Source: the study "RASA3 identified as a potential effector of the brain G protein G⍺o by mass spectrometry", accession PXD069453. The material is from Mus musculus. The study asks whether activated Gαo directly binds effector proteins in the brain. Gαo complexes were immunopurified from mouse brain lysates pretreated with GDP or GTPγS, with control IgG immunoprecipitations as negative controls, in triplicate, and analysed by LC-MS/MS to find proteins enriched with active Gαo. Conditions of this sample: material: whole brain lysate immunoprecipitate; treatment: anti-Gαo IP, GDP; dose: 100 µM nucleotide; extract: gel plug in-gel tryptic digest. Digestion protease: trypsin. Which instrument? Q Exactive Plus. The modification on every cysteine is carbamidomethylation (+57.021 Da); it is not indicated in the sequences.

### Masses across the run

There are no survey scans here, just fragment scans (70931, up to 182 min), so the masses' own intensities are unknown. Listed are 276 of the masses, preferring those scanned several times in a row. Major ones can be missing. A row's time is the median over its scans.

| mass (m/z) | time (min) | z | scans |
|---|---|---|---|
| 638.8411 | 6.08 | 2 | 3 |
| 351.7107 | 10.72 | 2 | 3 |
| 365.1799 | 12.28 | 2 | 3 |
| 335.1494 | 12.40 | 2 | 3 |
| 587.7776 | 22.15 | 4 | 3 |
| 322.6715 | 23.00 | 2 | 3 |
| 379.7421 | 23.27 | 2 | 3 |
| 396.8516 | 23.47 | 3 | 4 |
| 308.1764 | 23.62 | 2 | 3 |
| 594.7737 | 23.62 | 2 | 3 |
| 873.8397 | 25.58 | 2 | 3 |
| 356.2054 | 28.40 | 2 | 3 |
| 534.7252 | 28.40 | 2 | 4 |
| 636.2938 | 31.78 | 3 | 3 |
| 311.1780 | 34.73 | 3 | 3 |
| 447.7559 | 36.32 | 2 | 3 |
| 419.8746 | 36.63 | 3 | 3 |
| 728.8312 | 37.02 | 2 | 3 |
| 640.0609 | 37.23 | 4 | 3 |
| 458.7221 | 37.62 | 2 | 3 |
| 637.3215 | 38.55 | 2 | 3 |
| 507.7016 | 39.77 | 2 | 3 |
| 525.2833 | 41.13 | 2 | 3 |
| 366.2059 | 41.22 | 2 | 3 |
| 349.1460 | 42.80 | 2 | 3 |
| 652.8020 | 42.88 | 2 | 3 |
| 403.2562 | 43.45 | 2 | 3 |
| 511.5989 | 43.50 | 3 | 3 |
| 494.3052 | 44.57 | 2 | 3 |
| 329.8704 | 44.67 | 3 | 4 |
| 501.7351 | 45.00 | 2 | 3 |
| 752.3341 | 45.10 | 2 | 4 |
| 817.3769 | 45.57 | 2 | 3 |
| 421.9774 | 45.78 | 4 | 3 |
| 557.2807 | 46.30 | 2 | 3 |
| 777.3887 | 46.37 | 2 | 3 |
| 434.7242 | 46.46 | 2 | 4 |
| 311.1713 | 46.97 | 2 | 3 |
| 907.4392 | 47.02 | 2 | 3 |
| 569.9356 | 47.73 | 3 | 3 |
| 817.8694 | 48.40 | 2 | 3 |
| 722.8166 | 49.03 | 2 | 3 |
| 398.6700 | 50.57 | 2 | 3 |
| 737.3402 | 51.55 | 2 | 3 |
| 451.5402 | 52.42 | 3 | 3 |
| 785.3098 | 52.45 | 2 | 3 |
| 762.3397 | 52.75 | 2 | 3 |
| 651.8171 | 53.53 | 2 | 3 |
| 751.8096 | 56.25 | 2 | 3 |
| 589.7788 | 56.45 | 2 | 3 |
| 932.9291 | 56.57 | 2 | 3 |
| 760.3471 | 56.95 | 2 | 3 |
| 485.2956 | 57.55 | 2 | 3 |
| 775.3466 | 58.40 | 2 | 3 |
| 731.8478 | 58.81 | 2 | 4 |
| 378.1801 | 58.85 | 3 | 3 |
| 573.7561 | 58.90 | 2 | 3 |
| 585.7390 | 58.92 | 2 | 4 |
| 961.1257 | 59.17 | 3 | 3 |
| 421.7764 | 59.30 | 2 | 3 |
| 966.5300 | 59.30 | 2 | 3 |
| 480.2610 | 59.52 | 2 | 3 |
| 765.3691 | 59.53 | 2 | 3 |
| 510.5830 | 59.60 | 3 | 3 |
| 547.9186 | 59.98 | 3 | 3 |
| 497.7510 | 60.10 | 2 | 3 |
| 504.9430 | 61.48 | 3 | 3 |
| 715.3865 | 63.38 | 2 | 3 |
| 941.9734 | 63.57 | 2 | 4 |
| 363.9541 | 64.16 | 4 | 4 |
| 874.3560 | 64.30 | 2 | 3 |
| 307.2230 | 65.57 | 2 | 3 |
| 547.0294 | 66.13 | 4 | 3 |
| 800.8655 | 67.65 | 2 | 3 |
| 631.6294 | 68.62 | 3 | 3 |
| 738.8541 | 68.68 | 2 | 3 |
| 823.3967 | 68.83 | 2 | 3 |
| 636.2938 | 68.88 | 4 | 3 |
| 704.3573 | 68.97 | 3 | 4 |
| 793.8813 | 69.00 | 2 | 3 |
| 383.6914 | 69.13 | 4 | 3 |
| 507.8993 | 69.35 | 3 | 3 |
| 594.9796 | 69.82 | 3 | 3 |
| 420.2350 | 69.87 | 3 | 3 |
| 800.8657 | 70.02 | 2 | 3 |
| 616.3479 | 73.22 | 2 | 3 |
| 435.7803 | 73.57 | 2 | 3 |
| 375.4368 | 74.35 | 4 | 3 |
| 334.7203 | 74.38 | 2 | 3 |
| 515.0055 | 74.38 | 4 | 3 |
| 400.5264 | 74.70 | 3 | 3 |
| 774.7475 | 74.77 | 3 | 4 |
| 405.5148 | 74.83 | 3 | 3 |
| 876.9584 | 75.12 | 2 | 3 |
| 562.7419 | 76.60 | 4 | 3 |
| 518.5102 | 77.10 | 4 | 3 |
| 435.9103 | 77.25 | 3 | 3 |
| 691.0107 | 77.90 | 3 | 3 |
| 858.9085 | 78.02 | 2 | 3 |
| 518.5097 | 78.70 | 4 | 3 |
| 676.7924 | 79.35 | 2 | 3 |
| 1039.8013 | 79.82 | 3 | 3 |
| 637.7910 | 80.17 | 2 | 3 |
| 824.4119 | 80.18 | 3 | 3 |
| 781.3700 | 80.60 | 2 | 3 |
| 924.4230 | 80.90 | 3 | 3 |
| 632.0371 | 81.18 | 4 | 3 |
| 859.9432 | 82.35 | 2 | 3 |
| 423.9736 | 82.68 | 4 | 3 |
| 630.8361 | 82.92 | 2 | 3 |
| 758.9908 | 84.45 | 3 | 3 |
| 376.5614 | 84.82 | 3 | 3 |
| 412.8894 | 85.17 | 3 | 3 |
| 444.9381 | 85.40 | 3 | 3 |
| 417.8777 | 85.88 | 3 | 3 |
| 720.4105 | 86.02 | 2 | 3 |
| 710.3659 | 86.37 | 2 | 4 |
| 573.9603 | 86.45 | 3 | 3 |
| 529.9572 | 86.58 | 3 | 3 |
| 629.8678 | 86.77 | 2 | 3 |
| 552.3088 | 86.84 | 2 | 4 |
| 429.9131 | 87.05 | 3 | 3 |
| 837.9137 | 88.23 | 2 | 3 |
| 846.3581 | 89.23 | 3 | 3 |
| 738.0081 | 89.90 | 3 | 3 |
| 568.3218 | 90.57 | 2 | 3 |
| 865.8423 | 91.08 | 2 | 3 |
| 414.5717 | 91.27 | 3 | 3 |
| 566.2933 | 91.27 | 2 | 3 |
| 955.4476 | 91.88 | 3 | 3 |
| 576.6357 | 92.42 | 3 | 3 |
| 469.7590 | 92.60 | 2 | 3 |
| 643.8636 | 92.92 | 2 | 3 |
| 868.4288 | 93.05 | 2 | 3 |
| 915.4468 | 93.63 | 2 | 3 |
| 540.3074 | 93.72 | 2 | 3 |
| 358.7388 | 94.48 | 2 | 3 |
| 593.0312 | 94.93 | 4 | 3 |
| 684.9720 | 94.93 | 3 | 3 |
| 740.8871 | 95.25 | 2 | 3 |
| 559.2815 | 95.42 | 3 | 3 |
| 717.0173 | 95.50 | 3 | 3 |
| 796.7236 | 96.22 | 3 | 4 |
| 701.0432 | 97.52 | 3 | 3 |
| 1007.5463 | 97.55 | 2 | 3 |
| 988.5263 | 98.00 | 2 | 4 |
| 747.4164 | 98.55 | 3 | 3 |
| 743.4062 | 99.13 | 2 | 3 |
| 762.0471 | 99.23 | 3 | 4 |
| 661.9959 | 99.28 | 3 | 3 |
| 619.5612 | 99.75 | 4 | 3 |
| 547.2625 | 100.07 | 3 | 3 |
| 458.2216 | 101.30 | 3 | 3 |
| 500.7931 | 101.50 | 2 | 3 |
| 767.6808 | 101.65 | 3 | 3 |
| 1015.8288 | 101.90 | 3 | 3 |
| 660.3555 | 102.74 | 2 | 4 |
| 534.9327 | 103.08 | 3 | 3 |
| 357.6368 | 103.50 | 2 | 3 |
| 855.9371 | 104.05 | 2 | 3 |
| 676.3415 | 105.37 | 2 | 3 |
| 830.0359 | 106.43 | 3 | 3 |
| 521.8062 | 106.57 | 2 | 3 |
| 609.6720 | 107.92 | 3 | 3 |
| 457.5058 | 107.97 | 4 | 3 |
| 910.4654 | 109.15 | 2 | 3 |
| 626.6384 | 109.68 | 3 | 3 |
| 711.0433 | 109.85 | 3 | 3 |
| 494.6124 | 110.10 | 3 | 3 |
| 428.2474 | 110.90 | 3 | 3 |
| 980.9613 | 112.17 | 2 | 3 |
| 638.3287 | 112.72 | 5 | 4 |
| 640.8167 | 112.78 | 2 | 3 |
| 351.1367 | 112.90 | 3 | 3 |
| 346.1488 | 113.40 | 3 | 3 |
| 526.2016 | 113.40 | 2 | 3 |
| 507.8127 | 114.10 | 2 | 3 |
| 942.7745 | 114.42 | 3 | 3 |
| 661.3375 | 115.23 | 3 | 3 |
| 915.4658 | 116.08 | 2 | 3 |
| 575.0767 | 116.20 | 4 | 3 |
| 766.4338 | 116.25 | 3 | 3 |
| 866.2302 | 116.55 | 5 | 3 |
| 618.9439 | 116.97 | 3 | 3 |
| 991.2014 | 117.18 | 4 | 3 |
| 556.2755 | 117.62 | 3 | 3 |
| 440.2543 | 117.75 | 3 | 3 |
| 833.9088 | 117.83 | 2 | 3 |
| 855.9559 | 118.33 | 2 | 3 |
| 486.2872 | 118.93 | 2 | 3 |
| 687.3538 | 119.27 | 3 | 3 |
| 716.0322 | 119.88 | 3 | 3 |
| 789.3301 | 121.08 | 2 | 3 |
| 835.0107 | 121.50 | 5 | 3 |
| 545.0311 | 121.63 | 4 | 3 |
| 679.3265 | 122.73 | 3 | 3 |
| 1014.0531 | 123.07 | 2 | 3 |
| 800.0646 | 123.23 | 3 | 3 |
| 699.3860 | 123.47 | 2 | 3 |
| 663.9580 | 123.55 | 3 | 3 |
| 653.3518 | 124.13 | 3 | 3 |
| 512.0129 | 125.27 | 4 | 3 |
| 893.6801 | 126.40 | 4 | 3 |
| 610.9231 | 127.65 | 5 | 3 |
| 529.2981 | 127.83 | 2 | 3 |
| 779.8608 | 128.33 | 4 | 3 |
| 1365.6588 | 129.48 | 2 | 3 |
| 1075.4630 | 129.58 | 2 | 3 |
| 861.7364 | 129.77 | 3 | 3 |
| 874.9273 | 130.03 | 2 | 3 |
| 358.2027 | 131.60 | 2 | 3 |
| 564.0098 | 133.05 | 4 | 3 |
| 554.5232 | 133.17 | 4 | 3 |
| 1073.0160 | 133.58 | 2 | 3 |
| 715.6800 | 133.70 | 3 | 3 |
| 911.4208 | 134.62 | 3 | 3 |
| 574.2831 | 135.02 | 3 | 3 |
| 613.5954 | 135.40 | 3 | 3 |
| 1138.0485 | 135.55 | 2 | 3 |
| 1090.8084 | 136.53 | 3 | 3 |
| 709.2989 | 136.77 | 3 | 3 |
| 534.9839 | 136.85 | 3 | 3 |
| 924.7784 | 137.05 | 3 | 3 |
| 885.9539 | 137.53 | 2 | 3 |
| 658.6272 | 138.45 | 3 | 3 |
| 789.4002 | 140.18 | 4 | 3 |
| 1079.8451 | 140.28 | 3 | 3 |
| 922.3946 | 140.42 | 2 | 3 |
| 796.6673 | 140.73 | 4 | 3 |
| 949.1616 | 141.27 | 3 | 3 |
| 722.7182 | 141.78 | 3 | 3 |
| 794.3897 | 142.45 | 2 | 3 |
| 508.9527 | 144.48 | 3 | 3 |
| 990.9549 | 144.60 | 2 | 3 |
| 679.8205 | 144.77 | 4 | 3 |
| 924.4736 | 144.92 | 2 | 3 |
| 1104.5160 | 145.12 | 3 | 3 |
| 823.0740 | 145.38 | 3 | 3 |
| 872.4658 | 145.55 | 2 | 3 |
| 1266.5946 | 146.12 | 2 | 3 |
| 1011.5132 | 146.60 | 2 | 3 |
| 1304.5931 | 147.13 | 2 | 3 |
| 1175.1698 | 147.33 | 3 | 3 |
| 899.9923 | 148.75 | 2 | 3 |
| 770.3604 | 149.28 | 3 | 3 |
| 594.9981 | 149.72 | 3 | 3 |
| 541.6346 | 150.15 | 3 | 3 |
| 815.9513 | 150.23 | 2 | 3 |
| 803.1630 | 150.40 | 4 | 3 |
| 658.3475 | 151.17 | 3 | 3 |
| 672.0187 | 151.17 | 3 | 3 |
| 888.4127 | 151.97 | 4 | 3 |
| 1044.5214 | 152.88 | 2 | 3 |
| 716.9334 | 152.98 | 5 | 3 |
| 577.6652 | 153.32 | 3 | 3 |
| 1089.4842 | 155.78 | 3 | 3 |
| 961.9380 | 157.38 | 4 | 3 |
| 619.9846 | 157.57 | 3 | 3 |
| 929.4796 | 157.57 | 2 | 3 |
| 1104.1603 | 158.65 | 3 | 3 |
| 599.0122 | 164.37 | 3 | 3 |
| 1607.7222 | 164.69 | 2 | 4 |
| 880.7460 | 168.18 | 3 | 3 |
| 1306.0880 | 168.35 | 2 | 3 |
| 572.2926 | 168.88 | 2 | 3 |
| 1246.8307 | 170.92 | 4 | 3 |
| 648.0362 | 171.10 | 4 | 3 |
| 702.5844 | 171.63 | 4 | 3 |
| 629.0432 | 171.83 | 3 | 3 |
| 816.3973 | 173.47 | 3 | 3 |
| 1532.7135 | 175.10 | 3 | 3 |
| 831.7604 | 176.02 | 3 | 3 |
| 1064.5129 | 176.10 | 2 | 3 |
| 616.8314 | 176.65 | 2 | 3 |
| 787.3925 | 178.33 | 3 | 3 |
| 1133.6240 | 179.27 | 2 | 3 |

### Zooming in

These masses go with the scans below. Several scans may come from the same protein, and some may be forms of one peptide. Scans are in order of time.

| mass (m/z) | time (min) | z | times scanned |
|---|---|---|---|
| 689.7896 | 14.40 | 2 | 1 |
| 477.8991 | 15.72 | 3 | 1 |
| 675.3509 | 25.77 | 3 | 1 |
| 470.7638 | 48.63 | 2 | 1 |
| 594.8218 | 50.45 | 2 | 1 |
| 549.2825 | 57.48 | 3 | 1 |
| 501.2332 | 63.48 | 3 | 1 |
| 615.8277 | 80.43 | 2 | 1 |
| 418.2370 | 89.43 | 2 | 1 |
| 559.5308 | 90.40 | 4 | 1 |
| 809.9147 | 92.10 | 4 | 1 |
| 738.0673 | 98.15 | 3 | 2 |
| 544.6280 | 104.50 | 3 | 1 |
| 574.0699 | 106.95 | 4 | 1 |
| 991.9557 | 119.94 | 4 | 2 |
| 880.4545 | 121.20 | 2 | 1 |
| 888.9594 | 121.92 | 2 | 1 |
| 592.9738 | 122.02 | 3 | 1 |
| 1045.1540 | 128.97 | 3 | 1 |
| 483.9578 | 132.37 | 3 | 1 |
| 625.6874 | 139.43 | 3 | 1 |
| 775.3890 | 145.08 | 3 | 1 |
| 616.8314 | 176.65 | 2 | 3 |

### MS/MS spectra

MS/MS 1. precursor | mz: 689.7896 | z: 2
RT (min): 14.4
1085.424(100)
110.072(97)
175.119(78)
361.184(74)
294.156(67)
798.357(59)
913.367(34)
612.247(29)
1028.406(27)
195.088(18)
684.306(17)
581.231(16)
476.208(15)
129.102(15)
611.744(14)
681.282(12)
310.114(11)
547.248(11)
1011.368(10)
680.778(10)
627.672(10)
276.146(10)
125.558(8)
Ion assignments: 110.07 is imm. H, 129.10 is a2+, 175.12 is y1+, 195.09 is int GH, 276.15 is b3-H2O+, 294.16 is b3+, 310.11 is int HGD, 361.18 is y3+, 476.21 is y4+, 547.25 is y5+, 581.23 is b6+, 611.74 is y11++, 680.78 is precursor-H2O++, 681.28 is precursor-NH3++, 684.31 is y6+, 798.36 is y7+, 913.37 is y8+, 1011.37 is y9-NH3+, 1028.41 is y9+, 1085.42 is y10+
Potential peptides:
  VGHGDDNHADADR: confident
From: Phosphatidylinositol-3-phosphate phosphatase MTMR1 (Mtmr1, Q9Z2C4)

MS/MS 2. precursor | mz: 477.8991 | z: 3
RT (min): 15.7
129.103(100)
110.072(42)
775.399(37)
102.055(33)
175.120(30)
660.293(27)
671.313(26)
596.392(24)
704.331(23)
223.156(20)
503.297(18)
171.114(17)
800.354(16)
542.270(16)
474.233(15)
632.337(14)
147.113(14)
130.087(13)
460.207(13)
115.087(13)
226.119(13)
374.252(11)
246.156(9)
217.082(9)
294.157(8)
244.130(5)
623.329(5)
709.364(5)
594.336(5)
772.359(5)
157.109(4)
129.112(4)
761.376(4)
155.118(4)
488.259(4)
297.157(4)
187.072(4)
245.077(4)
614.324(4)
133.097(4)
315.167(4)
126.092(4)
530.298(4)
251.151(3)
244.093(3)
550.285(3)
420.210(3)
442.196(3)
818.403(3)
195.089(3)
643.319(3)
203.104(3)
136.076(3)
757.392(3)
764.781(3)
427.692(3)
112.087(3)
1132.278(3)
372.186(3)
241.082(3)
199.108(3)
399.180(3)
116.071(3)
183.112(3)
Ion assignments: 102.06 is imm. E, 112.09 is imm. R-NH3, 129.11 is a1+, 157.11 is y1-H2O+, 175.12 is y1+, 244.09 is int GGE, 246.16 is y2+, 372.19 is y6-H2O++, 374.25 is y3+, 503.30 is y4+, 542.27 is b6+, 614.32 is y5-H2O+, 632.34 is y5+, 643.32 is a7+, 671.31 is b7+, 761.38 is y6+, 772.36 is a8+, 800.35 is b8+
Potential peptides:
  RPSSGGEEEEKAR: confident
From: Cell cycle and apoptosis regulator protein 2 (Ccar2, Q8VDP4)

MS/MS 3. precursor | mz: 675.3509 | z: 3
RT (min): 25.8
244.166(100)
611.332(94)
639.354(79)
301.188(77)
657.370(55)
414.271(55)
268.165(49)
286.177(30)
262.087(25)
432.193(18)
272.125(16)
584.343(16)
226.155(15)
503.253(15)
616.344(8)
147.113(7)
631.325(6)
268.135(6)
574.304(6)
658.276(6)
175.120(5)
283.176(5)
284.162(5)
Ion assignments: -
Potential peptides: no confident match

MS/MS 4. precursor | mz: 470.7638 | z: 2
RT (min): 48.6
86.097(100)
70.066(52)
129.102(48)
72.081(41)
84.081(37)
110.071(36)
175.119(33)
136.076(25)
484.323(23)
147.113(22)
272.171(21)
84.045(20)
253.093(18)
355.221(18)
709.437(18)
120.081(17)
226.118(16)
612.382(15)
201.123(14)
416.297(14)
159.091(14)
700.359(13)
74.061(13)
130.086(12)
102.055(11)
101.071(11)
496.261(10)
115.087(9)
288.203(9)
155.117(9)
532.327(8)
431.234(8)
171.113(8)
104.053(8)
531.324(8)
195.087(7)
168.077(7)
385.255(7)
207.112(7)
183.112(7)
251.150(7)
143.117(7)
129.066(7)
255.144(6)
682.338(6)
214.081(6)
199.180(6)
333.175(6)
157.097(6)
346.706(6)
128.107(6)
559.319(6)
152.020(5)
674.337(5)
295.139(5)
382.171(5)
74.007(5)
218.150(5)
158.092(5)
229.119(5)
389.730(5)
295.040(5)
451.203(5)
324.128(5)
Ion assignments: 70.07 is imm. P, 72.08 is imm. V, 84.05 is imm. Q-NH3, 86.10 is imm. L/I, 101.07 is imm. Q, 158.09 is y1-NH3+, 175.12 is y1+, 214.08 is b3-H2O+, 255.14 is y2-NH3+, 272.17 is y2+, 346.71 is y6-NH3++, 355.22 is y6++, 385.26 is y3+, 389.73 is y7-H2O++, 484.32 is y4+, 612.38 is y5+, 709.44 is y6+
Potential peptides:
  GSSPQVLPR: confident
From: Immunoglobulin superfamily member 11 (Igsf11, P0C673)

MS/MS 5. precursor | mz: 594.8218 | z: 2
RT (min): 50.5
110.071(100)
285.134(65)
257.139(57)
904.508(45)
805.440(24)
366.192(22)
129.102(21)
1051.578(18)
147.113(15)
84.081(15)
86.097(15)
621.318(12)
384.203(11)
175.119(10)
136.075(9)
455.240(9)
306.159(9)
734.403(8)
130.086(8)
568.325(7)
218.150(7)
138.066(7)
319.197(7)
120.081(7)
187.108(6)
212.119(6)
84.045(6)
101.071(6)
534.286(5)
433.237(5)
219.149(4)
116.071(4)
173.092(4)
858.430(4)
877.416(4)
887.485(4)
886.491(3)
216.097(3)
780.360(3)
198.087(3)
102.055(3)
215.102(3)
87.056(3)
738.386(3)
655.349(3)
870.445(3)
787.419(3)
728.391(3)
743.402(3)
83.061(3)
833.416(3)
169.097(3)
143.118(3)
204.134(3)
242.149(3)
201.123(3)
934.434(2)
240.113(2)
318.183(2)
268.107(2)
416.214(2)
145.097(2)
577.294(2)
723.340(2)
Ion assignments: 84.08 is imm. K-NH3, 86.10 is imm. L/I, 87.06 is imm. N, 110.07 is imm. H, 120.08 is imm. F, 129.10 is y1-H2O+, 130.09 is y1-NH3+, 145.10 is int TA-CO, 147.11 is y1+, 173.09 is int TA, 198.09 is int TN-H2O, 201.12 is y2-NH3+, 216.10 is int TN, 218.15 is y2+, 257.14 is a2+, 285.13 is b2+, 318.18 is int FVA, 319.20 is y3+, 366.19 is b3-H2O+, 384.20 is b3+, 416.21 is y4-NH3+, 433.24 is y4+, 455.24 is b4+, 534.29 is y5+, 568.33 is b5+, 621.32 is y6+, 655.35 is b6+, 734.40 is y7+, 738.39 is b7-H2O+, 805.44 is y8+, 870.45 is b8+, 886.49 is y9-H2O+, 887.49 is y9-NH3+, 904.51 is y9+, 1051.58 is y10+
Potential peptides:
  HFVALSTNTAK: confident
From: Glucose-6-phosphate isomerase (Gpi, P06745)

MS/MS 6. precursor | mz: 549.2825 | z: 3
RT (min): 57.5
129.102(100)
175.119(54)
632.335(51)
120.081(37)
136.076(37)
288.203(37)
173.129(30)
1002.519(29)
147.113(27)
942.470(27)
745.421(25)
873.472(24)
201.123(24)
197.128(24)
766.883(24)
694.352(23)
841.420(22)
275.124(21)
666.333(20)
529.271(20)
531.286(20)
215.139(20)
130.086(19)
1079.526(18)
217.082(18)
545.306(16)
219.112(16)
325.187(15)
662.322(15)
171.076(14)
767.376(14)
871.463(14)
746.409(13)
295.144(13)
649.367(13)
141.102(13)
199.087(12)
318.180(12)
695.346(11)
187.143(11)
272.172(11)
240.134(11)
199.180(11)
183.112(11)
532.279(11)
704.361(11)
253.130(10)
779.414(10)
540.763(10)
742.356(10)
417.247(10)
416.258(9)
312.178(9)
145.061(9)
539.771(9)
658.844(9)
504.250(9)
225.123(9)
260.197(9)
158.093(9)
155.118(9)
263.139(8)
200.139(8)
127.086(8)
Ion assignments: 158.09 is y1-NH3+, 173.13 is a2+, 175.12 is y1+, 183.11 is b2-H2O+, 201.12 is b2+, 288.20 is y2+, 416.26 is y3+, 545.31 is y4+, 632.34 is y5+, 658.84 is y11++, 745.42 is y6+, 766.88 is y13++, 873.47 is y7+, 1002.52 is y8+
Potential peptides:
  LSEGEKEQISEQLR: confident
From: Microtubule-actin cross-linking factor 1, isoforms 1/2/3/4 (Macf1, Q9QXZ0)

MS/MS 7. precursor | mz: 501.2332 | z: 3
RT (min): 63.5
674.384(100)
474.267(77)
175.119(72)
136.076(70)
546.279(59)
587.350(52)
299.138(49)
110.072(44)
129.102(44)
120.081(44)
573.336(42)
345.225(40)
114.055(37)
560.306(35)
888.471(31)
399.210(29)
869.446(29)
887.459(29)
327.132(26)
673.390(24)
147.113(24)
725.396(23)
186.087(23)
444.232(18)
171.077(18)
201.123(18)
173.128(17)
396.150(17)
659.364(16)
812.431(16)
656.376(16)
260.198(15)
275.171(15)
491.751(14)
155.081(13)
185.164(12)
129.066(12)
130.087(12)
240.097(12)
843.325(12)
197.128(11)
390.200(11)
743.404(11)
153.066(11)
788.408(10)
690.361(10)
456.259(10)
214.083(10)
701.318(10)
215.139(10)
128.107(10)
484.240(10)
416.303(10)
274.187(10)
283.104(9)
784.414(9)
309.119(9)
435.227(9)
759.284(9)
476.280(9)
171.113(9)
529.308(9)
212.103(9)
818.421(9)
Ion assignments: 110.07 is imm. H, 120.08 is imm. F, 175.12 is y1+, 399.21 is y3+, 546.28 is y4+, 659.36 is y5+, 788.41 is y6+, 843.33 is b7+
Potential peptides:
  HKDSMDELFSHR: fairly confident
From: Microtubule-actin cross-linking factor 1, isoforms 1/2/3/4 (Macf1, Q9QXZ0)

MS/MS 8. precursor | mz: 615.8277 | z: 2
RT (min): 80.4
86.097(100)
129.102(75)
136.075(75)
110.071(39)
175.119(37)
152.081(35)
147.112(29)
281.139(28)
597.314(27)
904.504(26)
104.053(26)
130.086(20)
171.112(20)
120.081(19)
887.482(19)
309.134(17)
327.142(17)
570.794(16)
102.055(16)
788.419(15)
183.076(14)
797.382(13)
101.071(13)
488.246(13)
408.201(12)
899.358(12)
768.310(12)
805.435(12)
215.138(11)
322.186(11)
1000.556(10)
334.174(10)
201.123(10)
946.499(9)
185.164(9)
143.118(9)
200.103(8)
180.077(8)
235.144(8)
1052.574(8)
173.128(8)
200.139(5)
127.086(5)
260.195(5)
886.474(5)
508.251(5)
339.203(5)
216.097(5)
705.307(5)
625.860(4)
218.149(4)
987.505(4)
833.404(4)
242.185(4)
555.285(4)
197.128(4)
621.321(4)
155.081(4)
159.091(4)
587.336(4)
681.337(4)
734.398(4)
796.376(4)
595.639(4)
Relative to scan 5, this peptide measures about 42.01 Da heavier. Shared peaks include that scan's y1+, y2+, y6+, y7+, y8+ and y9+. Moved by the same mass: that scan's b2+ to 327.14.
Ion assignments: 86.10 is imm. L/I, 110.07 is imm. H, 120.08 is imm. F, 129.10 is y1-H2O+, 130.09 is y1-NH3+, 143.12 is int VA-CO, 147.11 is y1+, 152.08 is a1+, 171.11 is int VA, 180.08 is b1+, 200.14 is y2-H2O+, 201.12 is y2-NH3+, 216.10 is int TN, 218.15 is y2+, 309.13 is b2-H2O+, 327.14 is b2+, 408.20 is b3-H2O+, 621.32 is y6+, 734.40 is y7+, 788.42 is y8-NH3+, 805.44 is y8+, 887.48 is y9-NH3+, 904.50 is y9+
Potential peptides:
  (ac)-HFVALSTNTAK: fairly confident
From: Glucose-6-phosphate isomerase (Gpi, P06745)

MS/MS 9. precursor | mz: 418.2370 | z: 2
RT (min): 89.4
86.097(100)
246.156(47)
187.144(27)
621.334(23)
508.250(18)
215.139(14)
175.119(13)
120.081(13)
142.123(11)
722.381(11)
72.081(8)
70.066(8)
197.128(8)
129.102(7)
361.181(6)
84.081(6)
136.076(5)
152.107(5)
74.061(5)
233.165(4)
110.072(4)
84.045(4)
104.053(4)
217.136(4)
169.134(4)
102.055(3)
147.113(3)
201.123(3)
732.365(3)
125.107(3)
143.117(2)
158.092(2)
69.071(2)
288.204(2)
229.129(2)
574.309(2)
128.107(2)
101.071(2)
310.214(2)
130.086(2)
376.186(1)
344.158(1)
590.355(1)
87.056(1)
Ion assignments: 74.06 is imm. T, 86.10 is imm. L/I, 120.08 is imm. F, 158.09 is y1-NH3+, 175.12 is y1+, 187.14 is a2+, 197.13 is b2-H2O+, 215.14 is b2+, 229.13 is y2-NH3+, 246.16 is y2+, 310.21 is b3-H2O+, 344.16 is y3-NH3+, 361.18 is y3+, 376.19 is int IFD, 508.25 is y4+, 621.33 is y5+, 722.38 is y6+
Potential peptides:
  LTIFDAR: confident
From: Phosphatidylinositol-3-phosphate phosphatase MTMR1 (Mtmr1, Q9Z2C4)

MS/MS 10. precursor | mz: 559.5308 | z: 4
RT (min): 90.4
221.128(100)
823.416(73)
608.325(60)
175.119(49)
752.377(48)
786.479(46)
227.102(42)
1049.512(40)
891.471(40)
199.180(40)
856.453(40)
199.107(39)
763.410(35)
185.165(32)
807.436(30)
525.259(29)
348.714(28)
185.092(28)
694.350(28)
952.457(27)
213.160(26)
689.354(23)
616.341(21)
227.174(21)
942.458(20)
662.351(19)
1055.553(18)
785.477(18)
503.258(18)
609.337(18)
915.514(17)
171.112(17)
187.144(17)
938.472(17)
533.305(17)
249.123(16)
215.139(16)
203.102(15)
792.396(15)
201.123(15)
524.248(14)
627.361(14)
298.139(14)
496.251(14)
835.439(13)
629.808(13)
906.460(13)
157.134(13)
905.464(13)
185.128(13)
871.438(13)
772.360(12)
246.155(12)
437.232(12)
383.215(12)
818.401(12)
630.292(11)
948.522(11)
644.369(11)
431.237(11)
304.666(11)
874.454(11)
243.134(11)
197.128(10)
Ion assignments: 175.12 is y1+, 221.13 is a2+, 246.16 is y2+, 249.12 is b2+, 298.14 is int PEA, 304.67 is y5++, 383.22 is y3+, 525.26 is y10++, 608.33 is y5+, 752.38 is y7+, 772.36 is b7+, 823.42 is y8+, 871.44 is b8+, 942.46 is b9+, 952.46 is y9+, 1049.51 is y10+, 1055.55 is b10+
Potential peptides:
  TFTGEHVVALMPEAGSPQHAR: confident
From: Ganglioside-induced differentiation-associated protein 1-like 1 (Gdap1l1, Q8VE33)

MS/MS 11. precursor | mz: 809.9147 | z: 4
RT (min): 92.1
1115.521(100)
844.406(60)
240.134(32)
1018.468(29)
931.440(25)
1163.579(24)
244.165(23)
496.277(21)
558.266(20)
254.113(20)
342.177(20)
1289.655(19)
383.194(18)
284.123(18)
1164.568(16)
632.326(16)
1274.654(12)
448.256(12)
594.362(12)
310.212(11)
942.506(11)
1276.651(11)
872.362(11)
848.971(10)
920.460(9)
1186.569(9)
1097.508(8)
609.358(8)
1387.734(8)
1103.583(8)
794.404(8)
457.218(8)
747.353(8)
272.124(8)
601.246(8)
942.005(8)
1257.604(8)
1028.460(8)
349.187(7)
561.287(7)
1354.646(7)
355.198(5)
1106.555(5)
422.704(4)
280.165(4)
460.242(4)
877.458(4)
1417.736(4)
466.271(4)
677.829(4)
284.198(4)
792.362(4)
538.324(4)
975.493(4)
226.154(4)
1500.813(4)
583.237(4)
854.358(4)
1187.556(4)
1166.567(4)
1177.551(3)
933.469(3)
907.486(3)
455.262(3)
Ion assignments: 226.15 is y2-H2O+, 240.13 is int PAA, 244.17 is y2+, 254.11 is int PSS-H2O, 272.12 is int PSS, 284.12 is b3+, 310.21 is int PVL, 355.20 is y3-H2O+, 383.19 is b4+, 422.70 is y8++, 457.22 is y9-H2O++, 460.24 is y4+, 496.28 is b5+, 558.27 is y11++, 561.29 is y5+, 601.25 is int PDATSE, 609.36 is b6+, 632.33 is y6+, 677.83 is y14++, 747.35 is y7+, 844.41 is y8+, 931.44 is y9+, 942.01 is b18++, 942.51 is b18++ iso1, 975.49 is b9+, 1018.47 is y10+, 1097.51 is y11-H2O+, 1115.52 is y11+, 1186.57 is y12+, 1257.60 is y13+, 1289.66 is b12+, 1354.65 is y14+, 1417.74 is b13+
Potential peptides:
  ADPVLLNN(deam)HSNLKPAPTVPAAPSSPDATSEPK: tentative
  ADPVLLN(deam)NHSNLKPAPTVPAAPSSPDATSEPK: tentative
  ADPVLLNNHSN(deam)LKPAPTVPAAPSSPDATSEPK: doubtful
The fragments leave the site open.
From: Cell cycle exit and neuronal differentiation protein 1 (Cend1, Q9JKC6)

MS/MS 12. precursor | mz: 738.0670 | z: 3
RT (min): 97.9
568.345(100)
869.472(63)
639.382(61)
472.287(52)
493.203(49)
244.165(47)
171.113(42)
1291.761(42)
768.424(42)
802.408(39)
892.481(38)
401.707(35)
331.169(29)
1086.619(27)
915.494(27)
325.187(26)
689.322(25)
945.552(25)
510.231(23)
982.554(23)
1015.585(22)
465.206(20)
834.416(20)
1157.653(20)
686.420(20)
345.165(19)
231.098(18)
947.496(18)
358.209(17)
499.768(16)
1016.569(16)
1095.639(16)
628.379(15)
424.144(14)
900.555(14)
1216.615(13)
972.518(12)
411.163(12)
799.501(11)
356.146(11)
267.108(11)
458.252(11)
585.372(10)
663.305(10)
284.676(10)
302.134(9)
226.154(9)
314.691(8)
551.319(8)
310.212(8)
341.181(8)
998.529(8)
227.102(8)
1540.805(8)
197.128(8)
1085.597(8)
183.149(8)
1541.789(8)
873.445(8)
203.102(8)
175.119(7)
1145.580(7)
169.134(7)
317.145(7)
Ion assignments: -
Potential peptides: not identified

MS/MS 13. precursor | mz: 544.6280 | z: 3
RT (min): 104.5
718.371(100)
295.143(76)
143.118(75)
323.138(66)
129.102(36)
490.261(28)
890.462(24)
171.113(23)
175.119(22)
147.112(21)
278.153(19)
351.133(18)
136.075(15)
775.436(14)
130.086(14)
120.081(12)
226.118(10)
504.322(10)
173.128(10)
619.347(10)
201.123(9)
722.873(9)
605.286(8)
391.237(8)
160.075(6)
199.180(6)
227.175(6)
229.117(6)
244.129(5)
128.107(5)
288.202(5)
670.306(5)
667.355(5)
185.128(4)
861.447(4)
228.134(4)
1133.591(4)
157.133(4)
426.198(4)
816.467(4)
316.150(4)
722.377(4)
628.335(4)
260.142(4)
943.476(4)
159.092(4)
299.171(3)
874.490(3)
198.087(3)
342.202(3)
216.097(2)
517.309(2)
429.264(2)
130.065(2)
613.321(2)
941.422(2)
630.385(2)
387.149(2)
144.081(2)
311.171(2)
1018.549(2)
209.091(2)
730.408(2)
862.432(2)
Ion assignments: -
Potential peptides: no reliable match

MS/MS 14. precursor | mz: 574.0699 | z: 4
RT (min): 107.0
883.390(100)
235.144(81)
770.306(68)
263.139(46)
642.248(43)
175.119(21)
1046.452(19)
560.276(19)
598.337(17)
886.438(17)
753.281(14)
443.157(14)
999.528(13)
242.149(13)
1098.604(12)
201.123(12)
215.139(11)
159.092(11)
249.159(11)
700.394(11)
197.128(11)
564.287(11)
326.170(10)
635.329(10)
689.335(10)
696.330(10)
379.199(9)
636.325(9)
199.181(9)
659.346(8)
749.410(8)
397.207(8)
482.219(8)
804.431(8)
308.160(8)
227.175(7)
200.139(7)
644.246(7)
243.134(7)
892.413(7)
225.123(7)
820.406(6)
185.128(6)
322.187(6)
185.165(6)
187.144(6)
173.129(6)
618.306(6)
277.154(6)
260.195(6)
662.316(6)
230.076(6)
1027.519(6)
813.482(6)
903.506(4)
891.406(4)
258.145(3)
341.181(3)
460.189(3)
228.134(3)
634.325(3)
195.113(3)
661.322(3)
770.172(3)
Ion assignments: 260.20 is y2+, 379.20 is b7++, 598.34 is b11++, 700.39 is y6+, 813.48 is y7+, 886.44 is b8+, 903.51 is y17-H2O++, 999.53 is b9+, 1098.60 is b10+
Potential peptides:
  KGHFSSLELVPPSTLTTTHLK: fairly confident
From: Microtubule-actin cross-linking factor 1, isoforms 1/2/3/4 (Macf1, Q9QXZ0)

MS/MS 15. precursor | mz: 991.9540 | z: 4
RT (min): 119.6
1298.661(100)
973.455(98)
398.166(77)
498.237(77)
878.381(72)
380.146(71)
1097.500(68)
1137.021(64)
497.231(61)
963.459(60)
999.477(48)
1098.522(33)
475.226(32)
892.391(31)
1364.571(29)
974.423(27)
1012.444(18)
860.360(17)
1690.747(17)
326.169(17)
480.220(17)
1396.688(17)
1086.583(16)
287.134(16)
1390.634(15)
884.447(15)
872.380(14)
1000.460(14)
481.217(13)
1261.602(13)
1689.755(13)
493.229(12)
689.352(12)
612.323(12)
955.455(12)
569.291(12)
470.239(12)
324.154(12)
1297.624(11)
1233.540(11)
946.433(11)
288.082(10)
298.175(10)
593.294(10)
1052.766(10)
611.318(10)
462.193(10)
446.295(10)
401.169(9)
Ion assignments: -
Potential peptides: not identified

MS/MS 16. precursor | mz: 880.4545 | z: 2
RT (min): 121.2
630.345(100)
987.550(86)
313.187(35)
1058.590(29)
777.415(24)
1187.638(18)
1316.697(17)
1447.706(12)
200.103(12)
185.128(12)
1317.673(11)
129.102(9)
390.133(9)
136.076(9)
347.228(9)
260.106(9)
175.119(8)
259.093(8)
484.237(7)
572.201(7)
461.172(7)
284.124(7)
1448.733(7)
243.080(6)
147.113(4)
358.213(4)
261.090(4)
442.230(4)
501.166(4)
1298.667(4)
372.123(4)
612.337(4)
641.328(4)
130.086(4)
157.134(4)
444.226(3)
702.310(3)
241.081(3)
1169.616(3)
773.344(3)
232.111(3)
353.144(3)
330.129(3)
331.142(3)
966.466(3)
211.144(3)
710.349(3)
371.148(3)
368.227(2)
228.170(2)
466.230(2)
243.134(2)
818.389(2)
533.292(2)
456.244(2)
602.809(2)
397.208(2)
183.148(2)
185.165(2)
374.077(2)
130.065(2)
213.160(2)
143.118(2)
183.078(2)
Ion assignments: 129.10 is y1-H2O+, 130.09 is y1-NH3+, 147.11 is y1+, 157.13 is a2+, 183.15 is int PL-CO, 185.13 is b2+, 200.10 is int AQ, 211.14 is int PL, 232.11 is int QM-CO, 241.08 is int EE-H2O, 243.08 is int ME-H2O, 259.09 is int EE, 260.11 is int QM, 261.09 is int ME, 284.12 is int PGE, 313.19 is b3+, 330.13 is int EEA, 331.14 is int AQM, 347.23 is y3+, 358.21 is int PLF, 372.12 is int MEE-H2O, 390.13 is int MEE, 444.23 is b4+, 461.17 is int MEEA, 484.24 is int PGESI, 533.29 is y5+, 612.34 is y6-H2O+, 630.35 is y6+, 641.33 is int PLFPGE, 702.31 is b6+, 773.34 is b7+, 777.42 is y7+, 966.47 is b9-NH3+, 987.55 is y9+, 1058.59 is y10+, 1169.62 is y11-H2O+, 1187.64 is y11+, 1298.67 is y12-H2O+, 1447.71 is y13+
Potential peptides:
  LAQMEEAPLFPGESIK: confident
From: Phosphatidylinositol-3-phosphate phosphatase MTMR1 (Mtmr1, Q9Z2C4)

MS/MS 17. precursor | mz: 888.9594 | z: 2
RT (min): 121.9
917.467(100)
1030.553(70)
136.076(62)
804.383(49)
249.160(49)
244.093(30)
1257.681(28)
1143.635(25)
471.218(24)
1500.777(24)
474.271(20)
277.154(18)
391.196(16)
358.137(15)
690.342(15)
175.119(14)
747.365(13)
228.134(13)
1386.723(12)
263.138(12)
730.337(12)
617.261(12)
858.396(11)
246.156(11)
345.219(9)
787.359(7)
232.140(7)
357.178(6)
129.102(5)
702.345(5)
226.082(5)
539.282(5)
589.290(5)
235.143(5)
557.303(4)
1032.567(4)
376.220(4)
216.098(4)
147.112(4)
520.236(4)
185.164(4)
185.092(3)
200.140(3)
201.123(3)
Ion assignments: 136.08 is imm. Y, 175.12 is y1+, 200.14 is int IN-CO, 216.10 is int NT, 226.08 is int NE-H2O, 228.13 is int IN, 232.14 is y2+, 244.09 is int NE, 249.16 is a2+, 277.15 is b2+, 345.22 is y3+, 357.18 is int INE, 358.14 is int NEN, 391.20 is b3+, 471.22 is int INEN, 474.27 is y4+, 520.24 is b4+, 589.29 is y5+, 617.26 is b5-NH3+, 690.34 is y6+, 730.34 is b6-NH3+, 747.37 is b6+, 787.36 is y7-NH3+, 804.38 is y7+, 917.47 is y8+, 1030.55 is y9+, 1143.64 is y10+, 1257.68 is y11+, 1386.72 is y12+, 1500.78 is y13+
Potential peptides:
  YINENLIINTDELGR: confident
From: T-complex protein 1 subunit alpha (Tcp1, P11983)

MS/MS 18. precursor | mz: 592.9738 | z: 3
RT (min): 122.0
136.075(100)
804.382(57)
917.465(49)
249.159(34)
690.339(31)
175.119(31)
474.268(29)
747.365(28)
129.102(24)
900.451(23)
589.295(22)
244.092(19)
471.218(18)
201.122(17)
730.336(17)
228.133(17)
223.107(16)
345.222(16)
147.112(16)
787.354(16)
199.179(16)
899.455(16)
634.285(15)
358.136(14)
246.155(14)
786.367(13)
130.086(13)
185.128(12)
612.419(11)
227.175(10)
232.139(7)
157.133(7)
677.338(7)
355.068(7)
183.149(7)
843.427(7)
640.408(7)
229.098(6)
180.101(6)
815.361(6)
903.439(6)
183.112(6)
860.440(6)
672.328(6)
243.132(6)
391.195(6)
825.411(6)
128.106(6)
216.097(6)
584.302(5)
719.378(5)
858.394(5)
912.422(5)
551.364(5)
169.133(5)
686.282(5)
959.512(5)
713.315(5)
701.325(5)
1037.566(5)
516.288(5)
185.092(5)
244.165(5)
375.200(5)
The same neutral mass as scan 17, at another charge and at about the same time. The peaks in common include that scan's y1+, y2+, y3+, y4+, y5+, y6+, y7+ and y8+.
Ion assignments: 136.08 is imm. Y, 175.12 is y1+, 199.18 is int LI-CO, 216.10 is int NT, 227.18 is int LI, 228.13 is int IN, 232.14 is y2+, 243.13 is int EL, 244.09 is int NE, 249.16 is a2+, 345.22 is y3+, 358.14 is int NEN, 391.20 is b3+, 471.22 is int INEN, 474.27 is y4+, 589.30 is y5+, 634.29 is b5+, 672.33 is y6-H2O+, 690.34 is y6+, 730.34 is b6-NH3+, 747.37 is b6+, 786.37 is y7-H2O+, 787.35 is y7-NH3+, 804.38 is y7+, 843.43 is b7-NH3+, 860.44 is b7+, 899.46 is y8-H2O+, 900.45 is y8-NH3+, 917.47 is y8+
Potential peptides:
  YINENLIINTDELGR: confident
From: T-complex protein 1 subunit alpha (Tcp1, P11983)

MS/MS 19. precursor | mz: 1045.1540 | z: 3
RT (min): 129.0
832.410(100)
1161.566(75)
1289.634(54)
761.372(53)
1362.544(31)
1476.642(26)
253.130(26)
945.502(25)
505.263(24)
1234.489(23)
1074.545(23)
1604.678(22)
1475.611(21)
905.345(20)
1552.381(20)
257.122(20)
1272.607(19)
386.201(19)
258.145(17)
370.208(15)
Ion assignments: 253.13 is y4++, 257.12 is int QQ, 258.15 is y2-NH3+, 370.21 is int QLQ, 386.20 is y3-H2O+, 505.26 is y4+, 761.37 is y6+, 832.41 is y7+, 905.35 is b7+, 945.50 is y8+, 1074.55 is y9+, 1161.57 is y10+, 1234.49 is b11+, 1272.61 is y11-NH3+, 1289.63 is y11+, 1362.54 is b12+, 1475.61 is b13+
Potential peptides:
  TYHDLCDGSANQLQQLQSELAQQTEQK: fairly confident
From: Microtubule-actin cross-linking factor 1, isoforms 1/2/3/4 (Macf1, Q9QXZ0)

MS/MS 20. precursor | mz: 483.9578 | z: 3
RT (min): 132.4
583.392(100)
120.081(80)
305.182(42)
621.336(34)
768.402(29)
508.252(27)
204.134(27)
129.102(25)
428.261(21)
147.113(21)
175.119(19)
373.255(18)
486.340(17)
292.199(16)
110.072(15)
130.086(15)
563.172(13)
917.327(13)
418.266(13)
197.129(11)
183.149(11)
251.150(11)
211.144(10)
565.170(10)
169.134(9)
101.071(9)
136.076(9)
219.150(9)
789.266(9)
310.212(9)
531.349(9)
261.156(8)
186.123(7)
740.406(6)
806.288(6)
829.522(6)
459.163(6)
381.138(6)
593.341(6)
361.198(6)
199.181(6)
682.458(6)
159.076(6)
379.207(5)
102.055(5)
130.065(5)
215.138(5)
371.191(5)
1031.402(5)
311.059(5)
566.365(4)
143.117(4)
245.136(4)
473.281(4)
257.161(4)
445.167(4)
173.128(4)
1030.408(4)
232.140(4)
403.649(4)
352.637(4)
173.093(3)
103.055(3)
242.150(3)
Ion assignments: 101.07 is imm. Q, 102.06 is imm. E, 110.07 is imm. H, 120.08 is imm. F, 169.13 is int VP-CO, 175.12 is y1+, 183.15 is int PL-CO, 197.13 is int VP, 211.14 is int PL, 242.15 is int LQ, 251.15 is b2+, 257.16 is y2-NH3+, 292.20 is y5++, 310.21 is int VPL, 361.20 is b3-H2O+, 371.19 is int LQE, 373.26 is y3+, 379.21 is b3+, 486.34 is y4+, 508.25 is b4+, 566.37 is y5-NH3+, 583.39 is y5+, 593.34 is a5+, 621.34 is b5+, 682.46 is y6+, 740.41 is a6+, 768.40 is b6+, 829.52 is y7+
Potential peptides:
  HLQEIFVPLVVR: confident
From: Calcium-dependent secretion activator 2 (Cadps2, Q8BYR5)

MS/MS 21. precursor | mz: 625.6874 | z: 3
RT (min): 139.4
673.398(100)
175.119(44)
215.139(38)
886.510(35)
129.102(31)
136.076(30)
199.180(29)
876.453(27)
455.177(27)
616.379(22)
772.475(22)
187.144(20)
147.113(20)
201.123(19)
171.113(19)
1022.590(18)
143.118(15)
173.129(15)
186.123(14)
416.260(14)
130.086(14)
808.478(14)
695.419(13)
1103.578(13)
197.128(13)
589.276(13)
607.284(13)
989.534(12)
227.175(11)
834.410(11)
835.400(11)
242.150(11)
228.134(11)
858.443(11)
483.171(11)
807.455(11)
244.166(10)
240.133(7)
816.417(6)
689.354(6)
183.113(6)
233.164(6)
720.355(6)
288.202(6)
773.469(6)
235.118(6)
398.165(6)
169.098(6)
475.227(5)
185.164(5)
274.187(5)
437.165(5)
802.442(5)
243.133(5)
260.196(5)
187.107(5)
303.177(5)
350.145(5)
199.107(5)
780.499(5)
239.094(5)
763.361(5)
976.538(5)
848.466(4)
Ion assignments: 143.12 is a2+, 171.11 is b2+, 175.12 is y1+, 303.18 is y2+, 350.15 is int PHN(deam), 416.26 is y3+, 607.28 is int PHN(deam)GSL, 616.38 is y5+, 673.40 is y6+, 763.36 is b8+, 772.48 is y7+, 848.47 is a9+, 858.44 is b9-H2O+, 876.45 is b9+, 886.51 is y8+, 989.53 is b10+, 1103.58 is b11+
Potential peptides:
  GLVPHN(deam)GSLINVGSLLQR: fairly confident
From: Cell cycle and apoptosis regulator protein 2 (Ccar2, Q8VDP4)

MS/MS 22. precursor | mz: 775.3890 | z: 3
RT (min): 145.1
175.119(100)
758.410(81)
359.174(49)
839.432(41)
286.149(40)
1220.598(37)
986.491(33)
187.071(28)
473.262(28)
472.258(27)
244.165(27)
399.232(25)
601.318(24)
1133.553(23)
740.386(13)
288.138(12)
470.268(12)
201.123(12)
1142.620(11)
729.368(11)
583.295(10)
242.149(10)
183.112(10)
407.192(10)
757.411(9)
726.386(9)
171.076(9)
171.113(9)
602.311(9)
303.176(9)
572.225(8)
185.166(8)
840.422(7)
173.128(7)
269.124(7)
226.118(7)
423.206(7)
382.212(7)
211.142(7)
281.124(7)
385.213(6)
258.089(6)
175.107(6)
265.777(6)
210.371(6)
Ion assignments: -
Potential peptides: not identified

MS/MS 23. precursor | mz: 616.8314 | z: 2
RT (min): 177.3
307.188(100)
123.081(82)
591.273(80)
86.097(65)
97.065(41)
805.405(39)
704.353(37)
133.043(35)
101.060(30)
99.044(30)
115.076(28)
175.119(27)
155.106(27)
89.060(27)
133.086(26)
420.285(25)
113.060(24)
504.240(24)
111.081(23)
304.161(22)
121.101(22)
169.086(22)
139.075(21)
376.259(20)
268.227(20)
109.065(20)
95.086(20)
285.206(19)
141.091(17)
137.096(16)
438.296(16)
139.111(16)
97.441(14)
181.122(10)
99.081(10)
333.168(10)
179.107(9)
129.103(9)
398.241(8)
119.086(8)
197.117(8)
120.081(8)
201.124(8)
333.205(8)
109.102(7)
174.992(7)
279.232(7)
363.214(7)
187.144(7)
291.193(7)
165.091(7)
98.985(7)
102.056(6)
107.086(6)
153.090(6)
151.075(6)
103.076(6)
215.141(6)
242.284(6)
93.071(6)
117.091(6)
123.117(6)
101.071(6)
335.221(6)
Ion assignments: -
Potential peptides: no confident match

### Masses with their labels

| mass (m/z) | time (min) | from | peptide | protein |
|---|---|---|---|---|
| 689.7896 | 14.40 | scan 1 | VGHGDDNHADADR | Mtmr1 |
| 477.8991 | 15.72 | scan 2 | RPSSGGEEEEKAR | Ccar2 |
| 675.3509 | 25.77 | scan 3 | unknown | - |
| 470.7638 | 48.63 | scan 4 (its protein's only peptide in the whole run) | GSSPQVLPR | Igsf11 (rests on one peptide) |
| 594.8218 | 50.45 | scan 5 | HFVALSTNTAK | Gpi |
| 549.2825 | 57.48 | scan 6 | LSEGEKEQISEQLR | Macf1 |
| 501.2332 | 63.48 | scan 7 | HKDSMDELFSHR | Macf1 |
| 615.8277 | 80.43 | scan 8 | (ac)-HFVALSTNTAK | Gpi |
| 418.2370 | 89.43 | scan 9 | LTIFDAR | Mtmr1 |
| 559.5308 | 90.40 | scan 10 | TFTGEHVVALMPEAGSPQHAR | Gdap1l1 |
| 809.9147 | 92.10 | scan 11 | ADPVLLNN(deam)HSNLKPAPTVPAAPSSPDATSEPK (site uncertain) | Cend1 |
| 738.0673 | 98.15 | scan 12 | unknown | - |
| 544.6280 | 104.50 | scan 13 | unknown | - |
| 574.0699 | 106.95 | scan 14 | KGHFSSLELVPPSTLTTTHLK | Macf1 |
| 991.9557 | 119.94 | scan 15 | unknown | - |
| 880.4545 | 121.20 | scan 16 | LAQMEEAPLFPGESIK | Mtmr1 |
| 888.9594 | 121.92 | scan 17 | YINENLIINTDELGR | Tcp1 |
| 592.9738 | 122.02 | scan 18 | YINENLIINTDELGR | Tcp1 |
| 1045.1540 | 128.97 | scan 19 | TYHDLCDGSANQLQQLQSELAQQTEQK | Macf1 |
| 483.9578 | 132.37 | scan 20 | HLQEIFVPLVVR | Cadps2 |
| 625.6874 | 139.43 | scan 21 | GLVPHN(deam)GSLINVGSLLQR | Ccar2 |
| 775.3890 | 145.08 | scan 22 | unknown | - |
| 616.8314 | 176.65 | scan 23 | unknown | - |

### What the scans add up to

- Scans 1, 9 and 16: 3 peptides of Phosphatidylinositol-3-phosphate phosphatase MTMR1 (Mtmr1, Q9Z2C4). These scans cover residues 96-111, 341-347 and 489-501 of its 669 residues.
- Scans 2 and 21: 2 peptides of Cell cycle and apoptosis regulator protein 2 (Ccar2, Q8VDP4). These scans cover residues 623-635 and 800-817 of its 922 residues.
- Scans 6, 7, 14 and 19: 4 peptides of Microtubule-actin cross-linking factor 1, isoforms 1/2/3/4 (Macf1, Q9QXZ0). These scans cover residues 529-549, 1499-1512, 1517-1543 and 5683-5694 of its 7354 residues.